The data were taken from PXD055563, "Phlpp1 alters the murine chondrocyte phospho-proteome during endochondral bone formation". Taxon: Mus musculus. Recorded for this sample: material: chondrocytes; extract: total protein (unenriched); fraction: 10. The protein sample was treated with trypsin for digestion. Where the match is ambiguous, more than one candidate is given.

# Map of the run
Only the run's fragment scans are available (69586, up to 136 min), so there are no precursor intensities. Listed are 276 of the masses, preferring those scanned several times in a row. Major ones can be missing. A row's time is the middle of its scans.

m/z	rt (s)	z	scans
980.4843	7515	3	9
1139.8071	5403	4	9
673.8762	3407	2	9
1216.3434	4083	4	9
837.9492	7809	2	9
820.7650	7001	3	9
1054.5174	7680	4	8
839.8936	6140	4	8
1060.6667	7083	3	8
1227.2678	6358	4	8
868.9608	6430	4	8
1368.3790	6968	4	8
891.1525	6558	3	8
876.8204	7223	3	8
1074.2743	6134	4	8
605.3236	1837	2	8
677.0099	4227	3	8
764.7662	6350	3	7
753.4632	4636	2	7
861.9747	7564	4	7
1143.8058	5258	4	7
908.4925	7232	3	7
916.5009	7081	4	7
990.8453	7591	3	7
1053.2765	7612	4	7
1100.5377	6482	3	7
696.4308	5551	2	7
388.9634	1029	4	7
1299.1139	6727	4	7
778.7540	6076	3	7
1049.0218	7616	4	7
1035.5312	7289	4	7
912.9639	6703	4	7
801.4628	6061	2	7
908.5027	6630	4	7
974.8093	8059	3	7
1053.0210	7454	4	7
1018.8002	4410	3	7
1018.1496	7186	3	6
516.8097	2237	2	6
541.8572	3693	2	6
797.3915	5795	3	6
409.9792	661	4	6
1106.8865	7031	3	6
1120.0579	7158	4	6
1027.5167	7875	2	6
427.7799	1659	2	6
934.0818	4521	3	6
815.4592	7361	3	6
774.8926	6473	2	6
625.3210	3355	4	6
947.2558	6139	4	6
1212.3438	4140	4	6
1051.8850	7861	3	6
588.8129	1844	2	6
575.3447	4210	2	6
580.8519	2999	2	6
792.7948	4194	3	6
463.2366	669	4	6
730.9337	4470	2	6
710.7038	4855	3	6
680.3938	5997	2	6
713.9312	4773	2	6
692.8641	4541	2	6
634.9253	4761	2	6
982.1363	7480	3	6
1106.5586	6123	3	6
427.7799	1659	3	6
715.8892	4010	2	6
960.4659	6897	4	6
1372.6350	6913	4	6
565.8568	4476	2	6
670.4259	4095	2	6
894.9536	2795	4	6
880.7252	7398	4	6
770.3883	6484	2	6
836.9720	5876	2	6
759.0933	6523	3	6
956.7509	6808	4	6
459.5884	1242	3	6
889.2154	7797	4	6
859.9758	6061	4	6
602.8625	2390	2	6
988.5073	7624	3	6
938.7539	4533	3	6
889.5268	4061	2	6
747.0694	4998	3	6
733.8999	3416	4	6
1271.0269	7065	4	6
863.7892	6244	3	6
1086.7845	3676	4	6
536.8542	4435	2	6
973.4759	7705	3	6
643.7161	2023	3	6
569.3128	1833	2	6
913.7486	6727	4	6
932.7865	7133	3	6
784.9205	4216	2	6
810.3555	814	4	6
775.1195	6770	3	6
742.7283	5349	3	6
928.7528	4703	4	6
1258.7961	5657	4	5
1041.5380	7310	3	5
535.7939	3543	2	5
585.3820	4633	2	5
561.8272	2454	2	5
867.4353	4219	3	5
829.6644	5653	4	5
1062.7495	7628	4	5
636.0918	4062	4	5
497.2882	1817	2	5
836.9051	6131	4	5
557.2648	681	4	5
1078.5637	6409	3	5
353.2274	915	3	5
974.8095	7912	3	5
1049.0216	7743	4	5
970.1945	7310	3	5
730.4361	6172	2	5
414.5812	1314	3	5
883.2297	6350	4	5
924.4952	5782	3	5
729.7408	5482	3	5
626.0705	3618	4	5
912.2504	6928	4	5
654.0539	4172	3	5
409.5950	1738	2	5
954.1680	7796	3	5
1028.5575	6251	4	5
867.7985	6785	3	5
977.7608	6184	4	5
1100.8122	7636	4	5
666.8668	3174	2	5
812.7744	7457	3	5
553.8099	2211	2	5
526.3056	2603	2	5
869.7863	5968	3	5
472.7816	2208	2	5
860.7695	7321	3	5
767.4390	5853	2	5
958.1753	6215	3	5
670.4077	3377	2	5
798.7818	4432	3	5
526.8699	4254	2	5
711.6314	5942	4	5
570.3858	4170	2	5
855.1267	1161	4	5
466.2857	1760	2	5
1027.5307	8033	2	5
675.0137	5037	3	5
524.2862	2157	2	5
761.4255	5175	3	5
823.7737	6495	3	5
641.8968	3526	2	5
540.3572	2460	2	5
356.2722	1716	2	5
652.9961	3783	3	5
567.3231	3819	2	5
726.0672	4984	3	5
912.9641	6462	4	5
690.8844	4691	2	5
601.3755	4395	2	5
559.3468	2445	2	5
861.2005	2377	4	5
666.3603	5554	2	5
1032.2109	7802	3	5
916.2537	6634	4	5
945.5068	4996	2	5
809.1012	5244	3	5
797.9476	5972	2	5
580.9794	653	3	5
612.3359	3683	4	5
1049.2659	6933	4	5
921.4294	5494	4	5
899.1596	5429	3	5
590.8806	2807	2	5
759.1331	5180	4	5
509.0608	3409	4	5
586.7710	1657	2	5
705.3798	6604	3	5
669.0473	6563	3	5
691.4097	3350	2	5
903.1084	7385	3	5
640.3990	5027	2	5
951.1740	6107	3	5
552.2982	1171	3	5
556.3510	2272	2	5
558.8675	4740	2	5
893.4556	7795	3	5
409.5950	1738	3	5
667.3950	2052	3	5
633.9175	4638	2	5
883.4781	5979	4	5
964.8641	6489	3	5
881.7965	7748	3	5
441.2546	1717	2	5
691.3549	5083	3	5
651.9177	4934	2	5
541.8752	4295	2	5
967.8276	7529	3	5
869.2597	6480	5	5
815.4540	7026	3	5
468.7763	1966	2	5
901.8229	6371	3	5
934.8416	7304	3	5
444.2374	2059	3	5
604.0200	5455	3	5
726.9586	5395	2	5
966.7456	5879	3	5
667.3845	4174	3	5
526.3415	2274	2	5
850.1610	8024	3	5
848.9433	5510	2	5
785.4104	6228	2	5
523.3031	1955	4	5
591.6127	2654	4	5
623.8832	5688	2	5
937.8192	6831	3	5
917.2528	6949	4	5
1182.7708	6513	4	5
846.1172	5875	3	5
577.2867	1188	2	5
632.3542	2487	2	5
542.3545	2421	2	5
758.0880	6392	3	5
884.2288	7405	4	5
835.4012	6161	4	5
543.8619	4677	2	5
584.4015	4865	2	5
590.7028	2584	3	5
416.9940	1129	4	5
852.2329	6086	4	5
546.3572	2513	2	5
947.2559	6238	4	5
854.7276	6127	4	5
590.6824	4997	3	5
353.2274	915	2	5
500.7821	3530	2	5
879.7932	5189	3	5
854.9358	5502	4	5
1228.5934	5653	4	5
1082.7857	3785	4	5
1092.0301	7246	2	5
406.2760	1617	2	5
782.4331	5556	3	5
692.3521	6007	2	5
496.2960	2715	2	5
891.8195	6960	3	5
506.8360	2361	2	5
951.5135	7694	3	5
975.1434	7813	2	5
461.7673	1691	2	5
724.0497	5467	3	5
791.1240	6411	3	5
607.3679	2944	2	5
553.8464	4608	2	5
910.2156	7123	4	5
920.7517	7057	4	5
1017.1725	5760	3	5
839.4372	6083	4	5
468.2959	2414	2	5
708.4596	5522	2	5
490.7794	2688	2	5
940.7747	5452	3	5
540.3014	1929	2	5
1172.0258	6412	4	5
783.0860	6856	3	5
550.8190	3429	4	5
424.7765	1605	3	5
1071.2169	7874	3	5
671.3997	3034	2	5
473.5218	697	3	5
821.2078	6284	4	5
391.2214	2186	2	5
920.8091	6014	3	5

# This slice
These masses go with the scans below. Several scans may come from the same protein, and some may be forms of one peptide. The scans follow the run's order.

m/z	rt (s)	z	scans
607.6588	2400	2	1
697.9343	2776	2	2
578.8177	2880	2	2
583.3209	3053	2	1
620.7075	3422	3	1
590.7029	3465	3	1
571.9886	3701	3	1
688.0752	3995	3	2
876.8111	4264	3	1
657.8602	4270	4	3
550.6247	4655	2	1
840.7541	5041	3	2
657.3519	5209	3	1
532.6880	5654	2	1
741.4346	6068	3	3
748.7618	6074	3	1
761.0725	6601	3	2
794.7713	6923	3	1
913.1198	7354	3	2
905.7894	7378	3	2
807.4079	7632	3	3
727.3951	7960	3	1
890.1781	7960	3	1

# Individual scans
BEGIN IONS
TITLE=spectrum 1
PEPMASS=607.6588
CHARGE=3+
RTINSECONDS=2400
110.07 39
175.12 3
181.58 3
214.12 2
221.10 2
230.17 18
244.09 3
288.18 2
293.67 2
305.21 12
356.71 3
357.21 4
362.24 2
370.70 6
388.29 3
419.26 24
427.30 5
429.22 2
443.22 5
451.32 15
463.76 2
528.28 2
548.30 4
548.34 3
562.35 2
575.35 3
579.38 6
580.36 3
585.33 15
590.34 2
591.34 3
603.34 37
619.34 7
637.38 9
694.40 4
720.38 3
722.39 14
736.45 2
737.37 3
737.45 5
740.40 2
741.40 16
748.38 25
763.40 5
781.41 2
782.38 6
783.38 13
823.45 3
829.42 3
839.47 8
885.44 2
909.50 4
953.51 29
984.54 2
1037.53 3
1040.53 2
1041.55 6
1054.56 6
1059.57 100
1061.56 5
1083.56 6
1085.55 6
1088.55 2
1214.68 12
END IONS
Peptide: [TMTpro]-NEAEHIEN[Deamidated]GAK[TMTpro] - 0.90
Interpreted peaks: {"imm. H": 110.07, "internal N[Deamidated]GA": 244.09, "whole tag": 305.21, "b(1)": 419.26, "b(5)^2": 443.22, "y(1)": 451.32, "b(2)": 548.30, "y(3)-NH3": 562.35, "y(3)": 579.38, "a(3)": 591.34, "b(3)": 619.34, "y(4)": 694.40, "a(4)": 720.38, "b(4)": 748.38, "y(5)": 823.45, "b(5)": 885.44}

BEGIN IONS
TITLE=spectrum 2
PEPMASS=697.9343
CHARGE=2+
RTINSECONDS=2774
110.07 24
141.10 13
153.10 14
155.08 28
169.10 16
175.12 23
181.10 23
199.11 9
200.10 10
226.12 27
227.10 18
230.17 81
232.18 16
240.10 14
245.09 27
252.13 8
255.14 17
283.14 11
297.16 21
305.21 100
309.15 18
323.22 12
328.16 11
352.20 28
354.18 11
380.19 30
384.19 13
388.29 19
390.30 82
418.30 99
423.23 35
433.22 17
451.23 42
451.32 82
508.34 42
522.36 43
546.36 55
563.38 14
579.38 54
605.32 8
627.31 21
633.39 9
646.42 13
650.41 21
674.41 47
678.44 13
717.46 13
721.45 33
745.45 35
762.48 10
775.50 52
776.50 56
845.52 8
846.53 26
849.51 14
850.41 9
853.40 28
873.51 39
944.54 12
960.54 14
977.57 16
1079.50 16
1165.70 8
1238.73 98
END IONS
Peptide: [TMTpro]-IQQAQAK[TMTpro] - 0.99
Interpreted peaks: {"whole tag": 305.21, "internal QQA": 328.16, "a(1)": 390.30, "b(1)": 418.30, "y(1)": 451.32, "y(2)": 522.36, "b(2)": 546.36, "y(3)-NH3": 633.39, "a(3)": 646.42, "y(3)": 650.41, "b(3)": 674.41, "a(4)": 717.46, "y(4)": 721.45, "b(4)": 745.45, "a(5)": 845.52, "y(5)": 849.51, "b(5)": 873.51, "b(6)": 944.54, "y(6)-NH3": 960.54, "y(6)": 977.57}

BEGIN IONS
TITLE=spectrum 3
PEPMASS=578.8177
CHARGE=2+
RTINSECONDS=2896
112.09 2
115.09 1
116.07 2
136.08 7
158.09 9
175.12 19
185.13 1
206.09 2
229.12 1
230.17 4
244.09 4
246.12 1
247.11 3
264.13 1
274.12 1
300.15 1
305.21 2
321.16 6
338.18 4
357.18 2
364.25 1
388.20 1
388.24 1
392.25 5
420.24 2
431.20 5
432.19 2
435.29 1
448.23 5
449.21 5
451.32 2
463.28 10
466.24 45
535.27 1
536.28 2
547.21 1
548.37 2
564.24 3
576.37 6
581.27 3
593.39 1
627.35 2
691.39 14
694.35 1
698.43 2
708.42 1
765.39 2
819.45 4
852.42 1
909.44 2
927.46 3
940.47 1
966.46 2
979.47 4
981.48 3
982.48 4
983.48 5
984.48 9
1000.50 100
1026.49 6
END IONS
Peptide: [TMTpro]-SALDQYR - 0.99
Interpreted peaks: {"imm. R-NH3": 112.09, "imm. Y": 136.08, "y(1)-NH3": 158.09, "y(1)": 175.12, "internal AL": 185.13, "internal LD": 229.12, "internal DQ": 244.09, "internal ALD": 300.15, "whole tag": 305.21, "y(2)-NH3": 321.16, "y(2)": 338.18, "internal LDQ": 357.18, "a(1)": 364.25, "b(1)": 392.25, "a(2)": 435.29, "y(3)-H2O": 448.23, "y(3)-NH3": 449.21, "b(2)": 463.28, "y(3)": 466.24, "a(3)": 548.37, "y(4)-NH3": 564.24, "b(3)": 576.37, "y(4)": 581.27, "b(4)": 691.39, "y(5)": 694.35, "y(6)": 765.39, "b(5)": 819.45}

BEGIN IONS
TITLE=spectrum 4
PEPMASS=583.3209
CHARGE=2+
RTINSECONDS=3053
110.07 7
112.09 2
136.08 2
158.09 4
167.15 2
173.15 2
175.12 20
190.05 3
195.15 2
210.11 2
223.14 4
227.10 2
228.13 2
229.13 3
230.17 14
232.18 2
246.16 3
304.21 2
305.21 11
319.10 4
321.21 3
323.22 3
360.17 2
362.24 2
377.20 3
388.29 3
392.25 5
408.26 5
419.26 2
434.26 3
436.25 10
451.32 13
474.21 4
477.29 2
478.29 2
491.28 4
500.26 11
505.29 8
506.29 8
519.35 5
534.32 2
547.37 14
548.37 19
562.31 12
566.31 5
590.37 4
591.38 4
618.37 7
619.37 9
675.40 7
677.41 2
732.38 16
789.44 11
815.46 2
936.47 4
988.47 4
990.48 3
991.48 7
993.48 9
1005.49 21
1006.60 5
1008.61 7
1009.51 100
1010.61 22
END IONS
Peptide: [TMTpro]-EGALNMAR - 0.99
Interpreted peaks: {"imm. R-NH3": 112.09, "y(1)-NH3": 158.09, "y(1)": 175.12, "y(2)-NH3": 229.13, "y(2)": 246.16, "whole tag": 305.21, "y(3)-NH3": 360.17, "y(3)": 377.20, "b(1)": 434.26, "y(4)-NH3": 474.21, "b(2)": 491.28, "a(3)": 534.32, "b(3)": 562.31, "b(4)": 675.40, "y(7)": 732.38, "b(5)": 789.44}

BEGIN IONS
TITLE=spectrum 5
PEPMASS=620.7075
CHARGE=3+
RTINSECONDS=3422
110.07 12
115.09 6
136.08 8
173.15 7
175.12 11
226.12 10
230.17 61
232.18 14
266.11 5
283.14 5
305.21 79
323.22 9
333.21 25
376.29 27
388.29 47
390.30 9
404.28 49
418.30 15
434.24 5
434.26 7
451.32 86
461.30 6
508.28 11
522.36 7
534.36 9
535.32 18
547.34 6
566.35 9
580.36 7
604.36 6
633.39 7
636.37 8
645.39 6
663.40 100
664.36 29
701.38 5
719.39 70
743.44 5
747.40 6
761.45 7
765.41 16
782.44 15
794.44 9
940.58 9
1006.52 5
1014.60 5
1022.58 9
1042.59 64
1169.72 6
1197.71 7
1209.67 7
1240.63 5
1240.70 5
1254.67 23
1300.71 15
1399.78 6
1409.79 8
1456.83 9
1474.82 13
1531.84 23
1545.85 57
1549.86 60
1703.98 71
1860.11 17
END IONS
Peptide: [TMTpro]-VMETK[TMTpro]PDK[TMTpro] - 0.99
Interpreted peaks: {"whole tag": 305.21, "a(1)": 376.29, "b(1)": 404.28, "y(1)": 451.32, "b(2)": 535.32, "y(2)": 566.35, "a(3)": 636.37, "y(3)-H2O": 645.39, "y(3)": 663.40, "b(3)": 664.36, "b(4)-H2O": 747.40, "b(4)": 765.41, "internal METK[TMTpro]": 794.44, "a(5)": 1169.72, "b(5)": 1197.71, "b(7)": 1409.79, "y(7)": 1456.83, "prec": 1860.11}

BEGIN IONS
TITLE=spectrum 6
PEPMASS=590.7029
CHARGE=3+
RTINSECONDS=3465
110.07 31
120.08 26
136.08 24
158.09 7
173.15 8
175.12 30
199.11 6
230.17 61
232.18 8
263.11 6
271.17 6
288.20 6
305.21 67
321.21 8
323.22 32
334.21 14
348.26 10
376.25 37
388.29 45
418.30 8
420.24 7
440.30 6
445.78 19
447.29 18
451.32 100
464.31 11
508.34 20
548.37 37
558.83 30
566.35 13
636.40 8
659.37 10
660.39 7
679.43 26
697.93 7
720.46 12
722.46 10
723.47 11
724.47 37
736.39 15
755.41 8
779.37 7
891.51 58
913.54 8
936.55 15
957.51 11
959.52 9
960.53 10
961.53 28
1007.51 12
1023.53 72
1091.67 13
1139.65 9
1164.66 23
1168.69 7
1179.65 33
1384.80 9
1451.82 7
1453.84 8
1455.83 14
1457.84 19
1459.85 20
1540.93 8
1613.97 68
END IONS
Peptide: [TMTpro]-AAK[TMTpro]PDLDK[TMTpro] - 0.99
Interpreted peaks: {"whole tag": 305.21, "a(1)": 348.26, "b(1)": 376.25, "b(3)^2": 440.30, "b(2)": 447.29, "y(1)": 451.32, "y(2)": 566.35, "b(7)^2": 660.39, "y(3)": 679.43, "y(7)^2": 697.93, "y(5)": 891.51, "b(5)": 1091.67}

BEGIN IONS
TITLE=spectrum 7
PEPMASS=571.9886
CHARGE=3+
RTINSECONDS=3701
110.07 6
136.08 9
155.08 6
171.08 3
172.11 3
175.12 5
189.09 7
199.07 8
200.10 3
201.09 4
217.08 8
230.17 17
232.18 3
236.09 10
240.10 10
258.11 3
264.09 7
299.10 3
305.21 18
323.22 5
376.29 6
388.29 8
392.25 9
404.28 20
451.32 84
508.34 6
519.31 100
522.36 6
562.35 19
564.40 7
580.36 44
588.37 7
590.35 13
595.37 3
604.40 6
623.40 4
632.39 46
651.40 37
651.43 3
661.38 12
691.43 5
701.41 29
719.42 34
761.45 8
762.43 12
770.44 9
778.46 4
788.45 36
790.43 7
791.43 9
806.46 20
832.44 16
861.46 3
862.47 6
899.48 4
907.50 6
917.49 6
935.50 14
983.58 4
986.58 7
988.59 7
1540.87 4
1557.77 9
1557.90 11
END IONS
Peptide: [TMTpro]-VDLSSEQAEK[TMTpro] - 0.99
Interpreted peaks: {"internal QA-CO": 172.11, "internal SE-CO": 189.09, "internal SE-H2O": 199.07, "internal QA": 200.10, "internal AE": 201.09, "internal SE": 217.08, "internal EQ-H2O": 240.10, "internal EQ": 258.11, "whole tag": 305.21, "a(1)": 376.29, "b(1)": 404.28, "y(1)": 451.32, "b(2)": 519.31, "y(2)-H2O": 562.35, "y(2)": 580.36, "a(3)": 604.40, "b(3)": 632.39, "y(3)": 651.40, "a(4)": 691.43, "b(4)-H2O": 701.41, "b(4)": 719.42, "y(4)-H2O": 761.45, "y(4)-NH3": 762.43, "a(5)": 778.46, "b(5)-H2O": 788.45, "b(5)": 806.46, "a(6)": 907.50, "b(6)-H2O": 917.49, "b(6)": 935.50}

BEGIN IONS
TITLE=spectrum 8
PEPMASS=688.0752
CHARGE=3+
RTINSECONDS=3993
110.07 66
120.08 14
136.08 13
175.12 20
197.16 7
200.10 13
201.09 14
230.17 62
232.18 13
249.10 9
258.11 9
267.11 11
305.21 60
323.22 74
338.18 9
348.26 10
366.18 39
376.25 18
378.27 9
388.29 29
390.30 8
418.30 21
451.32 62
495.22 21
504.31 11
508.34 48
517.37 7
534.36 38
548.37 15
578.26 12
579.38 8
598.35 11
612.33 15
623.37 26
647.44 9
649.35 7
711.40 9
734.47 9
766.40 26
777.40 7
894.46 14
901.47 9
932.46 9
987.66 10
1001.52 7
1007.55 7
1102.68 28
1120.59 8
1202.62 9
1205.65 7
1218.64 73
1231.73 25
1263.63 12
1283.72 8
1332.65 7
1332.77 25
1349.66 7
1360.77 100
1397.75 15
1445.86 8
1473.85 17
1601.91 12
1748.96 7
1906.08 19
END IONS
Peptide: [TMTpro]-AQFDQLK[TMTpro]DGK[TMTpro] - 0.99
Interpreted peaks: {"imm. F": 120.08, "whole tag": 305.21, "a(1)": 348.26, "b(1)": 376.25, "y(1)": 451.32, "b(2)": 504.31, "y(2)": 508.34, "y(3)": 623.37, "b(4)": 766.40, "b(5)": 894.46, "b(6)": 1007.55}

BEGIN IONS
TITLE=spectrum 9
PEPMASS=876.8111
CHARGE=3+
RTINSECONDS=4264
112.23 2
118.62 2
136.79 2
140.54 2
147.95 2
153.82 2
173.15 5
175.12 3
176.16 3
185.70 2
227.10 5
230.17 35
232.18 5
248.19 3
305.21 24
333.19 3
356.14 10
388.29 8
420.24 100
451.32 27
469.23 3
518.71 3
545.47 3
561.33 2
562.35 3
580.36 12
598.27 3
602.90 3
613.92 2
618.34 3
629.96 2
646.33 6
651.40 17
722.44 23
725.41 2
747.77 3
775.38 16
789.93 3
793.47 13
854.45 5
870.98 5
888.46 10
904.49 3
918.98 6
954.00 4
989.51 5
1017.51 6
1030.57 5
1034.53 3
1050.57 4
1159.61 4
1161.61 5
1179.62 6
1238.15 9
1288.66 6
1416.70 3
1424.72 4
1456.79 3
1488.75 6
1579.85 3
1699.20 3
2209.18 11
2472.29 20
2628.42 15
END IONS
Peptide: [TMTpro]-DPEEIEK[TMTpro]EEQAAAEK[TMTpro] - 0.99
Interpreted peaks: {"internal PE": 227.10, "whole tag": 305.21, "internal PEE": 356.14, "b(1)": 420.24, "y(1)": 451.32, "internal PEEI": 469.23, "y(2)-H2O": 562.35, "y(2)": 580.36, "internal PEEIE": 598.27, "a(3)": 618.34, "b(3)": 646.33, "y(3)": 651.40, "y(4)": 722.44, "b(7)^2": 725.41, "b(4)": 775.38, "b(8)^2": 789.93, "y(5)": 793.47, "b(9)^2": 854.45, "y(10)^2": 870.98, "b(5)": 888.46, "b(11)^2": 954.00, "b(12)^2": 989.51, "b(6)": 1017.51, "internal PEEIEK[TMTpro]": 1030.57, "y(7)": 1050.57, "y(8)-H2O": 1161.61, "y(8)": 1179.62, "y(14)": 2209.18, "prec": 2628.42}

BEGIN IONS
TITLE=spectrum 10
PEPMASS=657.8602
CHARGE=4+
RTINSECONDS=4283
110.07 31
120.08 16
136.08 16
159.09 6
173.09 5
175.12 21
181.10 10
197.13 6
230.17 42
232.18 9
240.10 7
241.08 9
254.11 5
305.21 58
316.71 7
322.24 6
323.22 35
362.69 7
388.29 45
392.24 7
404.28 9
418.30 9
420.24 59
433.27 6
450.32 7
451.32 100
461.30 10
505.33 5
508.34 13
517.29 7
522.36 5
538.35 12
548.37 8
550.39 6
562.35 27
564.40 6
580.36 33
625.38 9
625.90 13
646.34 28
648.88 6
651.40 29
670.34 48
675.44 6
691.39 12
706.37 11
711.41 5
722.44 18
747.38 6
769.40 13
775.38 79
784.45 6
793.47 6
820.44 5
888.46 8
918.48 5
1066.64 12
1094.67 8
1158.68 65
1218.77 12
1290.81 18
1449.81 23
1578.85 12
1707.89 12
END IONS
Same neutral mass as scan 9, in a different charge state and at about the same time. The peaks in common include that scan's b(3), b(4), b(5), y(1), y(2), y(3), y(4) and y(5).
Peptide: [TMTpro]-DPEEIEK[TMTpro]EEQAAAEK[TMTpro] - 0.99
Interpreted peaks: {"whole tag": 305.21, "a(1)": 392.24, "b(1)": 420.24, "y(1)": 451.32, "b(2)": 517.29, "y(2)-H2O": 562.35, "y(2)": 580.36, "b(3)": 646.34, "y(3)": 651.40, "internal IEK[TMTpro]": 675.44, "internal EK[TMTpro]E": 691.39, "y(4)": 722.44, "a(4)": 747.38, "b(4)": 775.38, "y(5)": 793.47, "internal EK[TMTpro]EE": 820.44, "b(5)": 888.46, "b(10)^2": 918.48, "b(7)": 1449.81, "b(8)": 1578.85, "b(9)": 1707.89}

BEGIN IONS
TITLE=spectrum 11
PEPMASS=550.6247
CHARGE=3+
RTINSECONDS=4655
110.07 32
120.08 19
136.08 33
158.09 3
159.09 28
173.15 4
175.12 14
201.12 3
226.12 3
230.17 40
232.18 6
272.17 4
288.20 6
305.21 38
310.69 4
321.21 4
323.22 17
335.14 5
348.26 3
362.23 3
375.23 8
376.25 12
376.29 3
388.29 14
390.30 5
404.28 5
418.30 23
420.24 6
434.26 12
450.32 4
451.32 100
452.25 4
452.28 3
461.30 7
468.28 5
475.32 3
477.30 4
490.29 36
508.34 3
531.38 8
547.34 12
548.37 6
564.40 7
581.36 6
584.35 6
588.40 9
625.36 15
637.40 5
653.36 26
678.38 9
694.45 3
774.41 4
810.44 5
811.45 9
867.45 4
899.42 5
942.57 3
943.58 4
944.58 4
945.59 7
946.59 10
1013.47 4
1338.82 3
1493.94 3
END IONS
Peptide: [TMTpro]-ANYMDNWK[TMTpro] - 0.99
Interpreted peaks: {"imm. Y": 136.08, "imm. W": 159.09, "whole tag": 305.21, "y(2)-NH3^2": 310.69, "a(1)": 348.26, "b(1)": 376.25, "y(1)": 451.32, "b(2)": 490.29, "a(3)": 625.36, "y(2)": 637.40, "b(3)": 653.36, "b(5)": 899.42, "b(6)": 1013.47}

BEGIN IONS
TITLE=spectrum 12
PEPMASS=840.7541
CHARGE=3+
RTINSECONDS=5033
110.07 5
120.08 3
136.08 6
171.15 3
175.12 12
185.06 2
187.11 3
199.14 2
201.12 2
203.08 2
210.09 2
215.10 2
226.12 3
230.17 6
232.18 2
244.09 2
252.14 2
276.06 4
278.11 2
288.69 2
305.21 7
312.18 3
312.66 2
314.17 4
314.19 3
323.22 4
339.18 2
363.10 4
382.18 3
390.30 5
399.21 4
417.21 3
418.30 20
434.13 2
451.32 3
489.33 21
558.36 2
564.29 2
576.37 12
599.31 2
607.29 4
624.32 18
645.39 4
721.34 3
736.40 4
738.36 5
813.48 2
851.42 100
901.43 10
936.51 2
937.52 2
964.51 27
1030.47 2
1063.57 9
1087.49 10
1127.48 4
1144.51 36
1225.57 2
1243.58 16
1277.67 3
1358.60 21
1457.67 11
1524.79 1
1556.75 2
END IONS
Peptide: [TMTpro]-LASC[Carbamidomethyl]DIVVDVGGEYNPQSHR - 0.99
Interpreted peaks: {"imm. H": 110.07, "imm. Y": 136.08, "internal VV-CO": 171.15, "y(1)": 175.12, "internal VD-CO": 187.11, "internal VV": 199.14, "internal VD": 215.10, "internal PQ": 226.12, "internal GGE": 244.09, "internal C[Carbamidomethyl]D": 276.06, "internal YN": 278.11, "whole tag": 305.21, "y(2)": 312.18, "y(5)^2": 312.66, "internal VVD": 314.17, "internal SC[Carbamidomethyl]D": 363.10, "y(3)-NH3": 382.18, "a(1)": 390.30, "y(3)": 399.21, "b(1)": 418.30, "internal ASC[Carbamidomethyl]D": 434.13, "b(2)": 489.33, "b(3)-H2O": 558.36, "b(3)": 576.37, "y(5)-NH3": 607.29, "y(5)": 624.32, "y(6)-NH3": 721.34, "b(4)": 736.40, "y(6)": 738.36, "b(5)": 851.42, "y(7)": 901.43, "a(6)": 936.51, "a(6) isotope": 937.52, "b(6)": 964.51, "y(8)": 1030.47, "b(7)": 1063.57, "y(9)": 1087.49, "y(10)-NH3": 1127.48, "y(10)": 1144.51, "y(11)-H2O": 1225.57, "y(11)": 1243.58, "b(9)": 1277.67, "y(12)": 1358.60, "y(13)": 1457.67, "y(14)": 1556.75}

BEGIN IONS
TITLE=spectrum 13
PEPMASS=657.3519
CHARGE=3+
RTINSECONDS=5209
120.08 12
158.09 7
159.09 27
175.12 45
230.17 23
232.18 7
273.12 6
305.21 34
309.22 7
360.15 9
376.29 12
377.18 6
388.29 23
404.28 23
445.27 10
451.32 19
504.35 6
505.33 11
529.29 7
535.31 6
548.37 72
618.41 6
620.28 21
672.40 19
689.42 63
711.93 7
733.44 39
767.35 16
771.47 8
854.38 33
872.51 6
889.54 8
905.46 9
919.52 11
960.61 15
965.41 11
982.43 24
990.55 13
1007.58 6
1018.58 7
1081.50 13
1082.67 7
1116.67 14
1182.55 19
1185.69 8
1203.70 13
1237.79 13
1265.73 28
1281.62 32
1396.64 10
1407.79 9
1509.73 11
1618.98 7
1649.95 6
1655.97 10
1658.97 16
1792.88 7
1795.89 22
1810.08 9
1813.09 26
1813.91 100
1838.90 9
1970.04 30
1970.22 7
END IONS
Peptide: [TMTpro]-RLDVTVQSFGWSDR - 0.99
Interpreted peaks: {"imm. F": 120.08, "y(1)-NH3": 158.09, "imm. W": 159.09, "y(1)": 175.12, "y(2)-NH3": 273.12, "whole tag": 305.21, "y(3)-NH3": 360.15, "y(3)": 377.18, "b(5)^2": 445.27, "y(5)": 620.28, "b(3)-NH3": 672.40, "b(3)": 689.42, "y(6)": 767.35, "b(4)-NH3": 771.47, "y(7)": 854.38, "b(5)-NH3": 872.51, "b(5)": 889.54, "y(8)-NH3": 965.41, "y(8)": 982.43, "y(9)": 1081.50, "b(7)": 1116.67, "y(10)": 1182.55, "b(8)-H2O": 1185.69, "b(8)": 1203.70, "y(11)": 1281.62, "y(12)": 1396.64, "b(10)": 1407.79, "y(13)": 1509.73, "prec": 1970.04}

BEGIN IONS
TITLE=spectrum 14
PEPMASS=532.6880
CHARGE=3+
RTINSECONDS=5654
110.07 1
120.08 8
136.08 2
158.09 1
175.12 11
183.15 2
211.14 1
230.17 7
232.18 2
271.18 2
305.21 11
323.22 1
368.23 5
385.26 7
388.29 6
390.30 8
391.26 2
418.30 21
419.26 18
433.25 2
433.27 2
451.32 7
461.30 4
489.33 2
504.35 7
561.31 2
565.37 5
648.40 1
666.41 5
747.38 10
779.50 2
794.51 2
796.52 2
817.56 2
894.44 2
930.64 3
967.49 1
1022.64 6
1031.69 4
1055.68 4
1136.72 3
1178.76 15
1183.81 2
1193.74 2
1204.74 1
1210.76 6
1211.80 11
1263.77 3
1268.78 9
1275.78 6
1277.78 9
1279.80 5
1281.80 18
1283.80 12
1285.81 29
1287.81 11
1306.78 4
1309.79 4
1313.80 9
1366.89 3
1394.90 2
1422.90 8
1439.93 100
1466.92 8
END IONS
Peptide: [TMTpro]-IFTLK[TMTpro]PLR - 0.99
Interpreted peaks: {"imm. F": 120.08, "y(1)-NH3": 158.09, "y(1)": 175.12, "y(2)-NH3": 271.18, "whole tag": 305.21, "y(3)-NH3": 368.23, "y(3)": 385.26, "a(1)": 390.30, "b(1)": 418.30, "b(2)": 565.37, "b(3)-H2O": 648.40, "b(3)": 666.41, "b(4)": 779.50, "internal FTLK[TMTpro]": 794.51, "y(4)": 817.56, "y(5)": 930.64, "y(6)": 1031.69, "y(7)": 1178.76, "a(5)": 1183.81, "b(5)": 1211.80}

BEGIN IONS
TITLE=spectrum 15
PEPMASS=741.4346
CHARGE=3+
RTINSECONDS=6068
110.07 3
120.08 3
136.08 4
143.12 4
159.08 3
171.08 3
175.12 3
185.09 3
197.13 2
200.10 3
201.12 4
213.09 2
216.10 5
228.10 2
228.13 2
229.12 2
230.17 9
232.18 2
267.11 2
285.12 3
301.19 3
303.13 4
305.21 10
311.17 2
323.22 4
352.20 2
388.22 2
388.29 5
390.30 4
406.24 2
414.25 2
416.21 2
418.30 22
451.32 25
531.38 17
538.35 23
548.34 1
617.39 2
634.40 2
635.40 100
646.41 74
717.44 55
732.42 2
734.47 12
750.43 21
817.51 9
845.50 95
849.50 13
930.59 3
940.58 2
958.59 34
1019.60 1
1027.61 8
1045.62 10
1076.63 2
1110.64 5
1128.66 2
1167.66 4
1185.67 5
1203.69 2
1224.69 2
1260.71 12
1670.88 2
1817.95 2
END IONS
Peptide: [TMTpro]-LLDAQLSTGGIVDPSK[TMTpro] - 0.99
Interpreted peaks: {"internal TG": 159.08, "internal PS": 185.09, "internal AQ": 200.10, "internal LS": 201.12, "internal DP": 213.09, "internal TGG": 216.10, "internal GGI": 228.13, "internal LD": 229.12, "internal STGG": 303.13, "whole tag": 305.21, "a(1)": 390.30, "b(1)": 418.30, "y(1)": 451.32, "b(2)": 531.38, "y(2)": 538.35, "y(3)-H2O": 617.39, "y(3)": 635.40, "b(3)": 646.41, "b(4)": 717.44, "y(4)-H2O": 732.42, "y(4)": 750.43, "a(5)": 817.51, "b(5)": 845.50, "y(5)": 849.50, "a(6)": 930.59, "b(6)-H2O": 940.58, "b(6)": 958.59, "y(7)": 1019.60, "b(7)-H2O": 1027.61, "b(7)": 1045.62, "y(8)": 1076.63, "b(8)-H2O": 1128.66, "b(9)-H2O": 1185.67, "b(9)": 1203.69, "b(10)": 1260.71}

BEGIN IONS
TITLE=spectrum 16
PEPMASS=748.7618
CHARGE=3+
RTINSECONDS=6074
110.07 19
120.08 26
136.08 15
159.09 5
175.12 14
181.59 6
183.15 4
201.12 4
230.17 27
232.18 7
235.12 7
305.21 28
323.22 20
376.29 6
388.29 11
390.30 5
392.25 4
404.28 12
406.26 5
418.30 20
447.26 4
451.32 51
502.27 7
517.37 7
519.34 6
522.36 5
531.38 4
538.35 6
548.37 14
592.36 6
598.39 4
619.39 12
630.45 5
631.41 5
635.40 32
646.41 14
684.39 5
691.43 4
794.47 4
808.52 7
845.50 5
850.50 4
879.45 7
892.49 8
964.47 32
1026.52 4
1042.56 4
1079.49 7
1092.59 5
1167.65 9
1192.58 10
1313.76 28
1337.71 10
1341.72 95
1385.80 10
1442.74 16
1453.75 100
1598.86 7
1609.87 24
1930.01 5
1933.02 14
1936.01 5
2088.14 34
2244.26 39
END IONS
Peptide: [TMTpro]-LLDAQLSTGGIVDPSK[TMTpro] and a sodium ion in place of a proton (+21.982 Da), position not fixed by the fragments - 0.40
Interpreted peaks: {"whole tag": 305.21, "a(1)": 390.30, "b(1)": 418.30, "y(1)": 451.32, "b(2)": 531.38, "y(2)": 538.35, "y(3)": 635.40, "b(3)": 646.41, "b(5)": 845.50, "y(13)": 1598.86, "b(13)": 1609.87, "prec": 2244.26}

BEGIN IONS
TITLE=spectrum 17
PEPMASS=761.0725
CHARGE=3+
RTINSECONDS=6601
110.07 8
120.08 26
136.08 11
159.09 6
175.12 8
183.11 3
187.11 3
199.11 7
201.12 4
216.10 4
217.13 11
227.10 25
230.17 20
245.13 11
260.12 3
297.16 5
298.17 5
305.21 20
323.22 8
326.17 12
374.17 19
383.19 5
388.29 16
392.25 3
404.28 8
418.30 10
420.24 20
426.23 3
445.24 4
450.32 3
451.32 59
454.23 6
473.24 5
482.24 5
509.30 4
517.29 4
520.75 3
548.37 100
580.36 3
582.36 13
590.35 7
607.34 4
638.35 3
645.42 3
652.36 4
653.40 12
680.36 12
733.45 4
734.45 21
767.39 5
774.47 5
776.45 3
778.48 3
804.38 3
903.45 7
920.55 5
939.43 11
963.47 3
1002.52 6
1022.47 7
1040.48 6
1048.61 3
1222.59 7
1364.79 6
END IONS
Peptide: [TMTpro]-DPYSGN[Deamidated]TISLFQAMK[TMTpro] - 0.98
Interpreted peaks: {"imm. F": 120.08, "imm. Y": 136.08, "whole tag": 305.21, "a(1)": 392.25, "b(1)": 420.24, "y(1)": 451.32, "b(2)": 517.29, "y(2)": 582.36, "a(3)": 652.36, "y(3)": 653.40, "b(3)": 680.36, "b(4)": 767.39, "b(6)": 939.43, "b(7)-H2O": 1022.47, "b(7)": 1040.48, "b(9)-H2O": 1222.59}

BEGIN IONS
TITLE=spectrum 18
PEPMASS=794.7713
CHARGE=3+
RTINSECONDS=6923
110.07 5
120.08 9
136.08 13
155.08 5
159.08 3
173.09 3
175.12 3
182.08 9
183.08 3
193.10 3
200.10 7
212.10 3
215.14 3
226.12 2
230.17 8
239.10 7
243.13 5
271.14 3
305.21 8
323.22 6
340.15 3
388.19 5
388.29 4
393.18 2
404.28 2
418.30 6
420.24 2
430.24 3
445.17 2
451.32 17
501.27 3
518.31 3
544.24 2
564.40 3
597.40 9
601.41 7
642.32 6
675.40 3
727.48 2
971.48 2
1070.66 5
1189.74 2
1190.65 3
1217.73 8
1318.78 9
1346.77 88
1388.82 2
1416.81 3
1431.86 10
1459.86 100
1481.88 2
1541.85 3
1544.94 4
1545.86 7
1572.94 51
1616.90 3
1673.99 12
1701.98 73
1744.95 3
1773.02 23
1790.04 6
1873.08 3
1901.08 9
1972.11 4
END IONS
Peptide: [TMTpro]-GIIRPGTAFELLEAQAATGY - 0.98
Interpreted peaks: {"imm. F": 120.08, "imm. Y": 136.08, "internal PG": 155.08, "internal GT": 159.08, "internal TA": 173.09, "y(1)": 182.08, "internal AQ": 200.10, "internal EL-CO": 215.14, "y(2)": 239.10, "internal EL": 243.13, "internal AQA": 271.14, "whole tag": 305.21, "y(3)": 340.15, "y(4)-H2O": 393.18, "b(4)-NH3": 727.48, "b(8)": 1070.66, "a(9)": 1189.74, "b(9)": 1217.73, "a(10)": 1318.78, "b(10)": 1346.77, "a(11)": 1431.86, "b(11)": 1459.86, "a(12)": 1544.94, "b(12)": 1572.94, "a(13)": 1673.99, "b(13)": 1701.98, "b(14)": 1773.02, "a(15)": 1873.08, "b(15)": 1901.08, "b(16)": 1972.11}

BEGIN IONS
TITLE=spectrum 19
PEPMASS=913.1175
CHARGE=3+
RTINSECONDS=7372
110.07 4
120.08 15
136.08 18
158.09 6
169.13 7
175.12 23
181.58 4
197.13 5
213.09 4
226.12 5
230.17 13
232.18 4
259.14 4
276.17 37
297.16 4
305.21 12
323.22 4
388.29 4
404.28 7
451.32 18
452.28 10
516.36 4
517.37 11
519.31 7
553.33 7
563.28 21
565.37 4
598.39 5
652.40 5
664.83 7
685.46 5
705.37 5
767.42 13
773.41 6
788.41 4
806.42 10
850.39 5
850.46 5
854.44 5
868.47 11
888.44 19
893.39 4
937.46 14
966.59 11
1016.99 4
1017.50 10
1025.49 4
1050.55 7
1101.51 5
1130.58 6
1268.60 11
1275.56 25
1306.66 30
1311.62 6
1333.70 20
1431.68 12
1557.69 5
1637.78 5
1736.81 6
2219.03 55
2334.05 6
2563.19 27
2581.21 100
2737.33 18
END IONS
Peptide: [TMTpro]-VDGETMIIMDSFALPVEGTETR plus a sodium ion in place of a proton (+21.982 Da), site not determined - 0.90
Interpreted peaks: {"imm. F": 120.08, "y(1)-NH3": 158.09, "internal PV-CO": 169.13, "y(1)": 175.12, "internal PV": 197.13, "y(2)-NH3": 259.14, "y(2)": 276.17, "whole tag": 305.21, "b(1)": 404.28, "b(2)": 519.31, "y(5)": 563.28, "b(4)": 705.37, "b(5)-H2O": 788.41, "b(5)": 806.42, "y(8)": 888.44, "b(6)": 937.46, "y(18)^2": 1016.99, "b(7)": 1050.55, "y(20)-NH3^2": 1101.51, "y(12)": 1306.66, "b(10)": 1431.68, "y(14)-NH3": 1557.69, "b(13)": 1736.81, "y(20)": 2219.03, "y(21)": 2334.05, "prec": 2737.33}

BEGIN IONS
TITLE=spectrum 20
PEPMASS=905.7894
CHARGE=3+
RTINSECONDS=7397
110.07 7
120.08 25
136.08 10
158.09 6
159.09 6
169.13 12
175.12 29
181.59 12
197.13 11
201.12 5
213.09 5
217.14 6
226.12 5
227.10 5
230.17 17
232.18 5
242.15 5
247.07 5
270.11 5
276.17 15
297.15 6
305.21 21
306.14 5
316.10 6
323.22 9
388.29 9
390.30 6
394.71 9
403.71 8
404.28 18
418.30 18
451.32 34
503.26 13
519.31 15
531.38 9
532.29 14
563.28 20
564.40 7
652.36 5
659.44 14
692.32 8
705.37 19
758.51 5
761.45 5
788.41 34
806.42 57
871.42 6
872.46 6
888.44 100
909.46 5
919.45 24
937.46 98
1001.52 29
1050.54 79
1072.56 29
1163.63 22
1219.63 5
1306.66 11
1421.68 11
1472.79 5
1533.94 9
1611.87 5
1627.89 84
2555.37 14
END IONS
Against scan 19, this peptide measures about 21.98 Da lighter. Shared peaks include scan 19's b(5), b(6), b(7), y(1), y(2), y(5), y(8) and y(12).
Peptide: [TMTpro]-VDGETMIIMDSFALPVEGTETR - 0.99
Interpreted peaks: {"imm. F": 120.08, "y(1)-NH3": 158.09, "internal PV-CO": 169.13, "y(1)": 175.12, "internal PV": 197.13, "internal MD": 247.07, "y(2)": 276.17, "whole tag": 305.21, "internal SFA": 306.14, "b(1)": 404.28, "b(2)": 519.31, "y(5)": 563.28, "y(6)": 692.32, "b(4)": 705.37, "b(5)-H2O": 788.41, "b(5)": 806.42, "y(8)-NH3": 871.42, "y(8)": 888.44, "a(6)": 909.46, "b(6)-H2O": 919.45, "b(6)": 937.46, "y(9)": 1001.52, "b(7)": 1050.54, "y(10)": 1072.56, "b(8)": 1163.63, "y(11)": 1219.63, "y(12)": 1306.66, "y(13)": 1421.68}
Another precursor seems to contribute: [TMTpro]-LLQVVDDPQALAIFLRDEQAR [z=3] - y(4) 503.26, b(2) 531.38, b(3) 659.44, b(4) 758.51, y(14) 1627.89

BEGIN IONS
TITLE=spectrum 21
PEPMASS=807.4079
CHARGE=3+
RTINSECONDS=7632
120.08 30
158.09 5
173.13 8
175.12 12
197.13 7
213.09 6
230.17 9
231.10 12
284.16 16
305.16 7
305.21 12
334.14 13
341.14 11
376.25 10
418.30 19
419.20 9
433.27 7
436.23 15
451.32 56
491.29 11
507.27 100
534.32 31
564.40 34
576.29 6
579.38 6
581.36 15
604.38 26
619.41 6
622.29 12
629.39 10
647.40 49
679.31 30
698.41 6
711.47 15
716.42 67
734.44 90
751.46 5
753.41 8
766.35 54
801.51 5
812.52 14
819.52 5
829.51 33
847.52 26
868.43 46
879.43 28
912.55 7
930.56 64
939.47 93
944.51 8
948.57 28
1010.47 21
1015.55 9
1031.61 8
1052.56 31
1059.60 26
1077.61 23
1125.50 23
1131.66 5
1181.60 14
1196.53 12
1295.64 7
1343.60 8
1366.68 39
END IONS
Peptide: [TMTpro]-AGTLSITEFADMLSGN[Deamidated]AGGFR - 0.99
Interpreted peaks: {"imm. F": 120.08, "y(1)-NH3": 158.09, "y(1)": 175.12, "internal TE-H2O": 213.09, "internal TE": 231.10, "y(2)-NH3": 305.16, "whole tag": 305.21, "internal FAD": 334.14, "b(1)": 376.25, "y(4)-NH3": 419.20, "b(2)": 433.27, "y(4)": 436.23, "y(5)": 507.27, "b(3)": 534.32, "a(4)": 619.41, "y(6)": 622.29, "b(4)-H2O": 629.39, "b(4)": 647.40, "y(7)": 679.31, "b(5)-H2O": 716.42, "b(5)": 734.44, "y(8)": 766.35, "a(6)": 819.52, "b(6)-H2O": 829.51, "b(6)": 847.52, "y(9)": 879.43, "b(7)-H2O": 930.56, "b(7)": 948.57, "y(10)": 1010.47, "b(8)-H2O": 1059.60, "b(8)": 1077.61, "y(11)": 1125.50, "y(12)": 1196.53, "y(13)": 1343.60}

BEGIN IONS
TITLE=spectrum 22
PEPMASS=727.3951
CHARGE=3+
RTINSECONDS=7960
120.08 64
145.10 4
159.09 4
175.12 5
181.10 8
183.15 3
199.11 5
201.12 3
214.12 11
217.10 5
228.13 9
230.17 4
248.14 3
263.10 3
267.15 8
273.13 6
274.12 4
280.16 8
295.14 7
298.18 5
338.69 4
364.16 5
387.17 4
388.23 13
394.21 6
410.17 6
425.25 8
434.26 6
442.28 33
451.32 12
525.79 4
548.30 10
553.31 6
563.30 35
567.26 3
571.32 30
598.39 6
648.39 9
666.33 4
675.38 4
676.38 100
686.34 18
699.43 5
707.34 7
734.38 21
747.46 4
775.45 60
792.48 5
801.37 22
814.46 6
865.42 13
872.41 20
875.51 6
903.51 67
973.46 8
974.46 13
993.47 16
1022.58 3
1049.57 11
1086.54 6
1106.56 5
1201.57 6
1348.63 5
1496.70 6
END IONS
Peptide: [TMTpro]-QDWMQLFIDTFK[TMTpro] - 0.99
Interpreted peaks: {"imm. F": 120.08, "imm. W": 159.09, "y(1)": 451.32, "b(2)": 548.30, "y(2)": 598.39, "y(3)": 699.43, "b(3)": 734.38, "y(4)": 814.46, "b(4)": 865.42, "b(5)": 993.47, "b(6)": 1106.56}

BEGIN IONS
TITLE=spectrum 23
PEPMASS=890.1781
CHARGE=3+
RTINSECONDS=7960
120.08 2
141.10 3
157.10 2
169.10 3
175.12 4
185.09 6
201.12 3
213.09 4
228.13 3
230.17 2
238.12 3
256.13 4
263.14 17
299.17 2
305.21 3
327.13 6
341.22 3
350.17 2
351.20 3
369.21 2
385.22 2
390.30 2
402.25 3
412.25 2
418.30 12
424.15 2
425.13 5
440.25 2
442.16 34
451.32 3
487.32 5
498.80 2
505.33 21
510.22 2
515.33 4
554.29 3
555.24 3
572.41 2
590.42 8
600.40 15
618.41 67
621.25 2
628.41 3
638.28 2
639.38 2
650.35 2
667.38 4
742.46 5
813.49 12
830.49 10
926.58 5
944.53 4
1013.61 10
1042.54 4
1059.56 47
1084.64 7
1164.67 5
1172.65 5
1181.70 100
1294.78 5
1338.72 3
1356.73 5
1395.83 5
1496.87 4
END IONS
Peptide: [TMTpro]-LSLPDNDLTTLPASIANLINLR - 0.99
Interpreted peaks: {"internal PA-CO": 141.10, "internal PA": 169.10, "y(1)": 175.12, "internal PD-CO": 185.09, "internal SL": 201.12, "internal PD": 213.09, "internal NL": 228.13, "internal PAS-H2O": 238.12, "internal PAS": 256.13, "internal IAN": 299.17, "whole tag": 305.21, "internal PDN": 327.13, "internal NLI": 341.22, "internal LPAS": 369.21, "y(3)-NH3": 385.22, "a(1)": 390.30, "y(3)": 402.25, "internal IANL": 412.25, "b(1)": 418.30, "internal PASIA": 440.25, "internal PDND": 442.16, "b(2)-H2O": 487.32, "b(2)": 505.33, "y(4)": 515.33, "internal PASIAN": 554.29, "internal PDNDL": 555.24, "a(3)": 590.42, "b(3)-H2O": 600.40, "b(3)": 618.41, "y(5)": 628.41, "y(12)-NH3^2": 639.38, "y(6)": 742.46, "y(7)": 813.49, "b(5)": 830.49, "y(8)": 926.58, "b(6)": 944.53, "y(9)": 1013.61, "b(7)-NH3": 1042.54, "b(7)": 1059.56, "y(10)": 1084.64, "y(11)-NH3": 1164.67, "b(8)": 1172.65, "y(11)": 1181.70, "y(12)": 1294.78, "b(10)-H2O": 1356.73, "y(13)": 1395.83, "y(14)": 1496.87}

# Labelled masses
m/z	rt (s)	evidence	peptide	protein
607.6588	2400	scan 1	[TMTpro]-NEAEHIEN[Deamidated]GAK[TMTpro]	Erbin
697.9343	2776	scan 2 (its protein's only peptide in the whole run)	[TMTpro]-IQQAQAK[TMTpro]	Dph1 (rests on one peptide)
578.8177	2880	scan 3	[TMTpro]-SALDQYR	Plec
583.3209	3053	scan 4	[TMTpro]-EGALNMAR	Myg1
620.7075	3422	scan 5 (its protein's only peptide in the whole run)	[TMTpro]-VMETK[TMTpro]PDK[TMTpro]	Ufd1 (rests on one peptide)
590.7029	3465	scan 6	[TMTpro]-AAK[TMTpro]PDLDK[TMTpro]	Tomm70
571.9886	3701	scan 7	[TMTpro]-VDLSSEQAEK[TMTpro]	Fam98b
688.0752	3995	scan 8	[TMTpro]-AQFDQLK[TMTpro]DGK[TMTpro]	Plec
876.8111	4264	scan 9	[TMTpro]-DPEEIEK[TMTpro]EEQAAAEK[TMTpro]	Rpsa
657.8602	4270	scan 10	[TMTpro]-DPEEIEK[TMTpro]EEQAAAEK[TMTpro]	Rpsa
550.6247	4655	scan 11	[TMTpro]-ANYMDNWK[TMTpro]	Seh1l
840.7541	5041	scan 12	[TMTpro]-LASC[Carbamidomethyl]DIVVDVGGEYNPQSHR	Myg1
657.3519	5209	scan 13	[TMTpro]-RLDVTVQSFGWSDR	Fam98b (or a close relative)
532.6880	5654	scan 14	[TMTpro]-IFTLK[TMTpro]PLR	Seh1l
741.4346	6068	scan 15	[TMTpro]-LLDAQLSTGGIVDPSK[TMTpro]	Plec
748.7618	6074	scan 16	[TMTpro]-LLDAQLSTGGIVDPSK[TMTpro] with a sodium ion in place of a proton (+21.982 Da); the site is not settled (only a guess)	Plec, if the peptide is right
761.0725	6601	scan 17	[TMTpro]-DPYSGN[Deamidated]TISLFQAMK[TMTpro]	Plec
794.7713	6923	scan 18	[TMTpro]-GIIRPGTAFELLEAQAATGY	Plec
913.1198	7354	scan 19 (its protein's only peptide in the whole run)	[TMTpro]-VDGETMIIMDSFALPVEGTETR and a sodium ion in place of a proton (+21.982 Da), position not fixed by the fragments	Cops5 (rests on one peptide)
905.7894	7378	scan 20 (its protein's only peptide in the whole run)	[TMTpro]-VDGETMIIMDSFALPVEGTETR	Cops5 (rests on one peptide)
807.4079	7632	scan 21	[TMTpro]-AGTLSITEFADMLSGN[Deamidated]AGGFR	Plec
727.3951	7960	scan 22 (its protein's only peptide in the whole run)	[TMTpro]-QDWMQLFIDTFK[TMTpro]	Col6a2 (rests on one peptide)
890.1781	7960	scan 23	[TMTpro]-LSLPDNDLTTLPASIANLINLR	Erbin

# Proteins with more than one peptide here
- Scans 1 and 23: 2 peptides of Erbin (Erbin, Q80TH2). These scans cover residues 74-95 and 799-809 of its 1402 residues.
- Scans 3, 8, 15, 17, 18 and 21: 6 peptides of Plectin (Plec, Q9QXS1). These scans cover residues 3277-3292, 3470-3479, 3582-3596, 4100-4119 and 4361-4388 of its 4691 residues. Scan 16 may belong here too.
- Scans 4 and 12: 2 peptides of MYG1 exonuclease (Myg1, Q9JK81). These scans cover residues 84-103 and 355-362 of its 380 residues.
- Scans 7 and 13: 2 peptides of Protein FAM98B (Fam98b, Q80VD1). These scans cover residues 197-206 and 228-241 of its 429 residues. 1 of the peptides could also come from a close relative.
- Scans 11 and 14: 2 peptides of Nucleoporin SEH1 (Seh1l, Q8R2U0). These scans cover residues 247-254 and 307-314 of its 360 residues.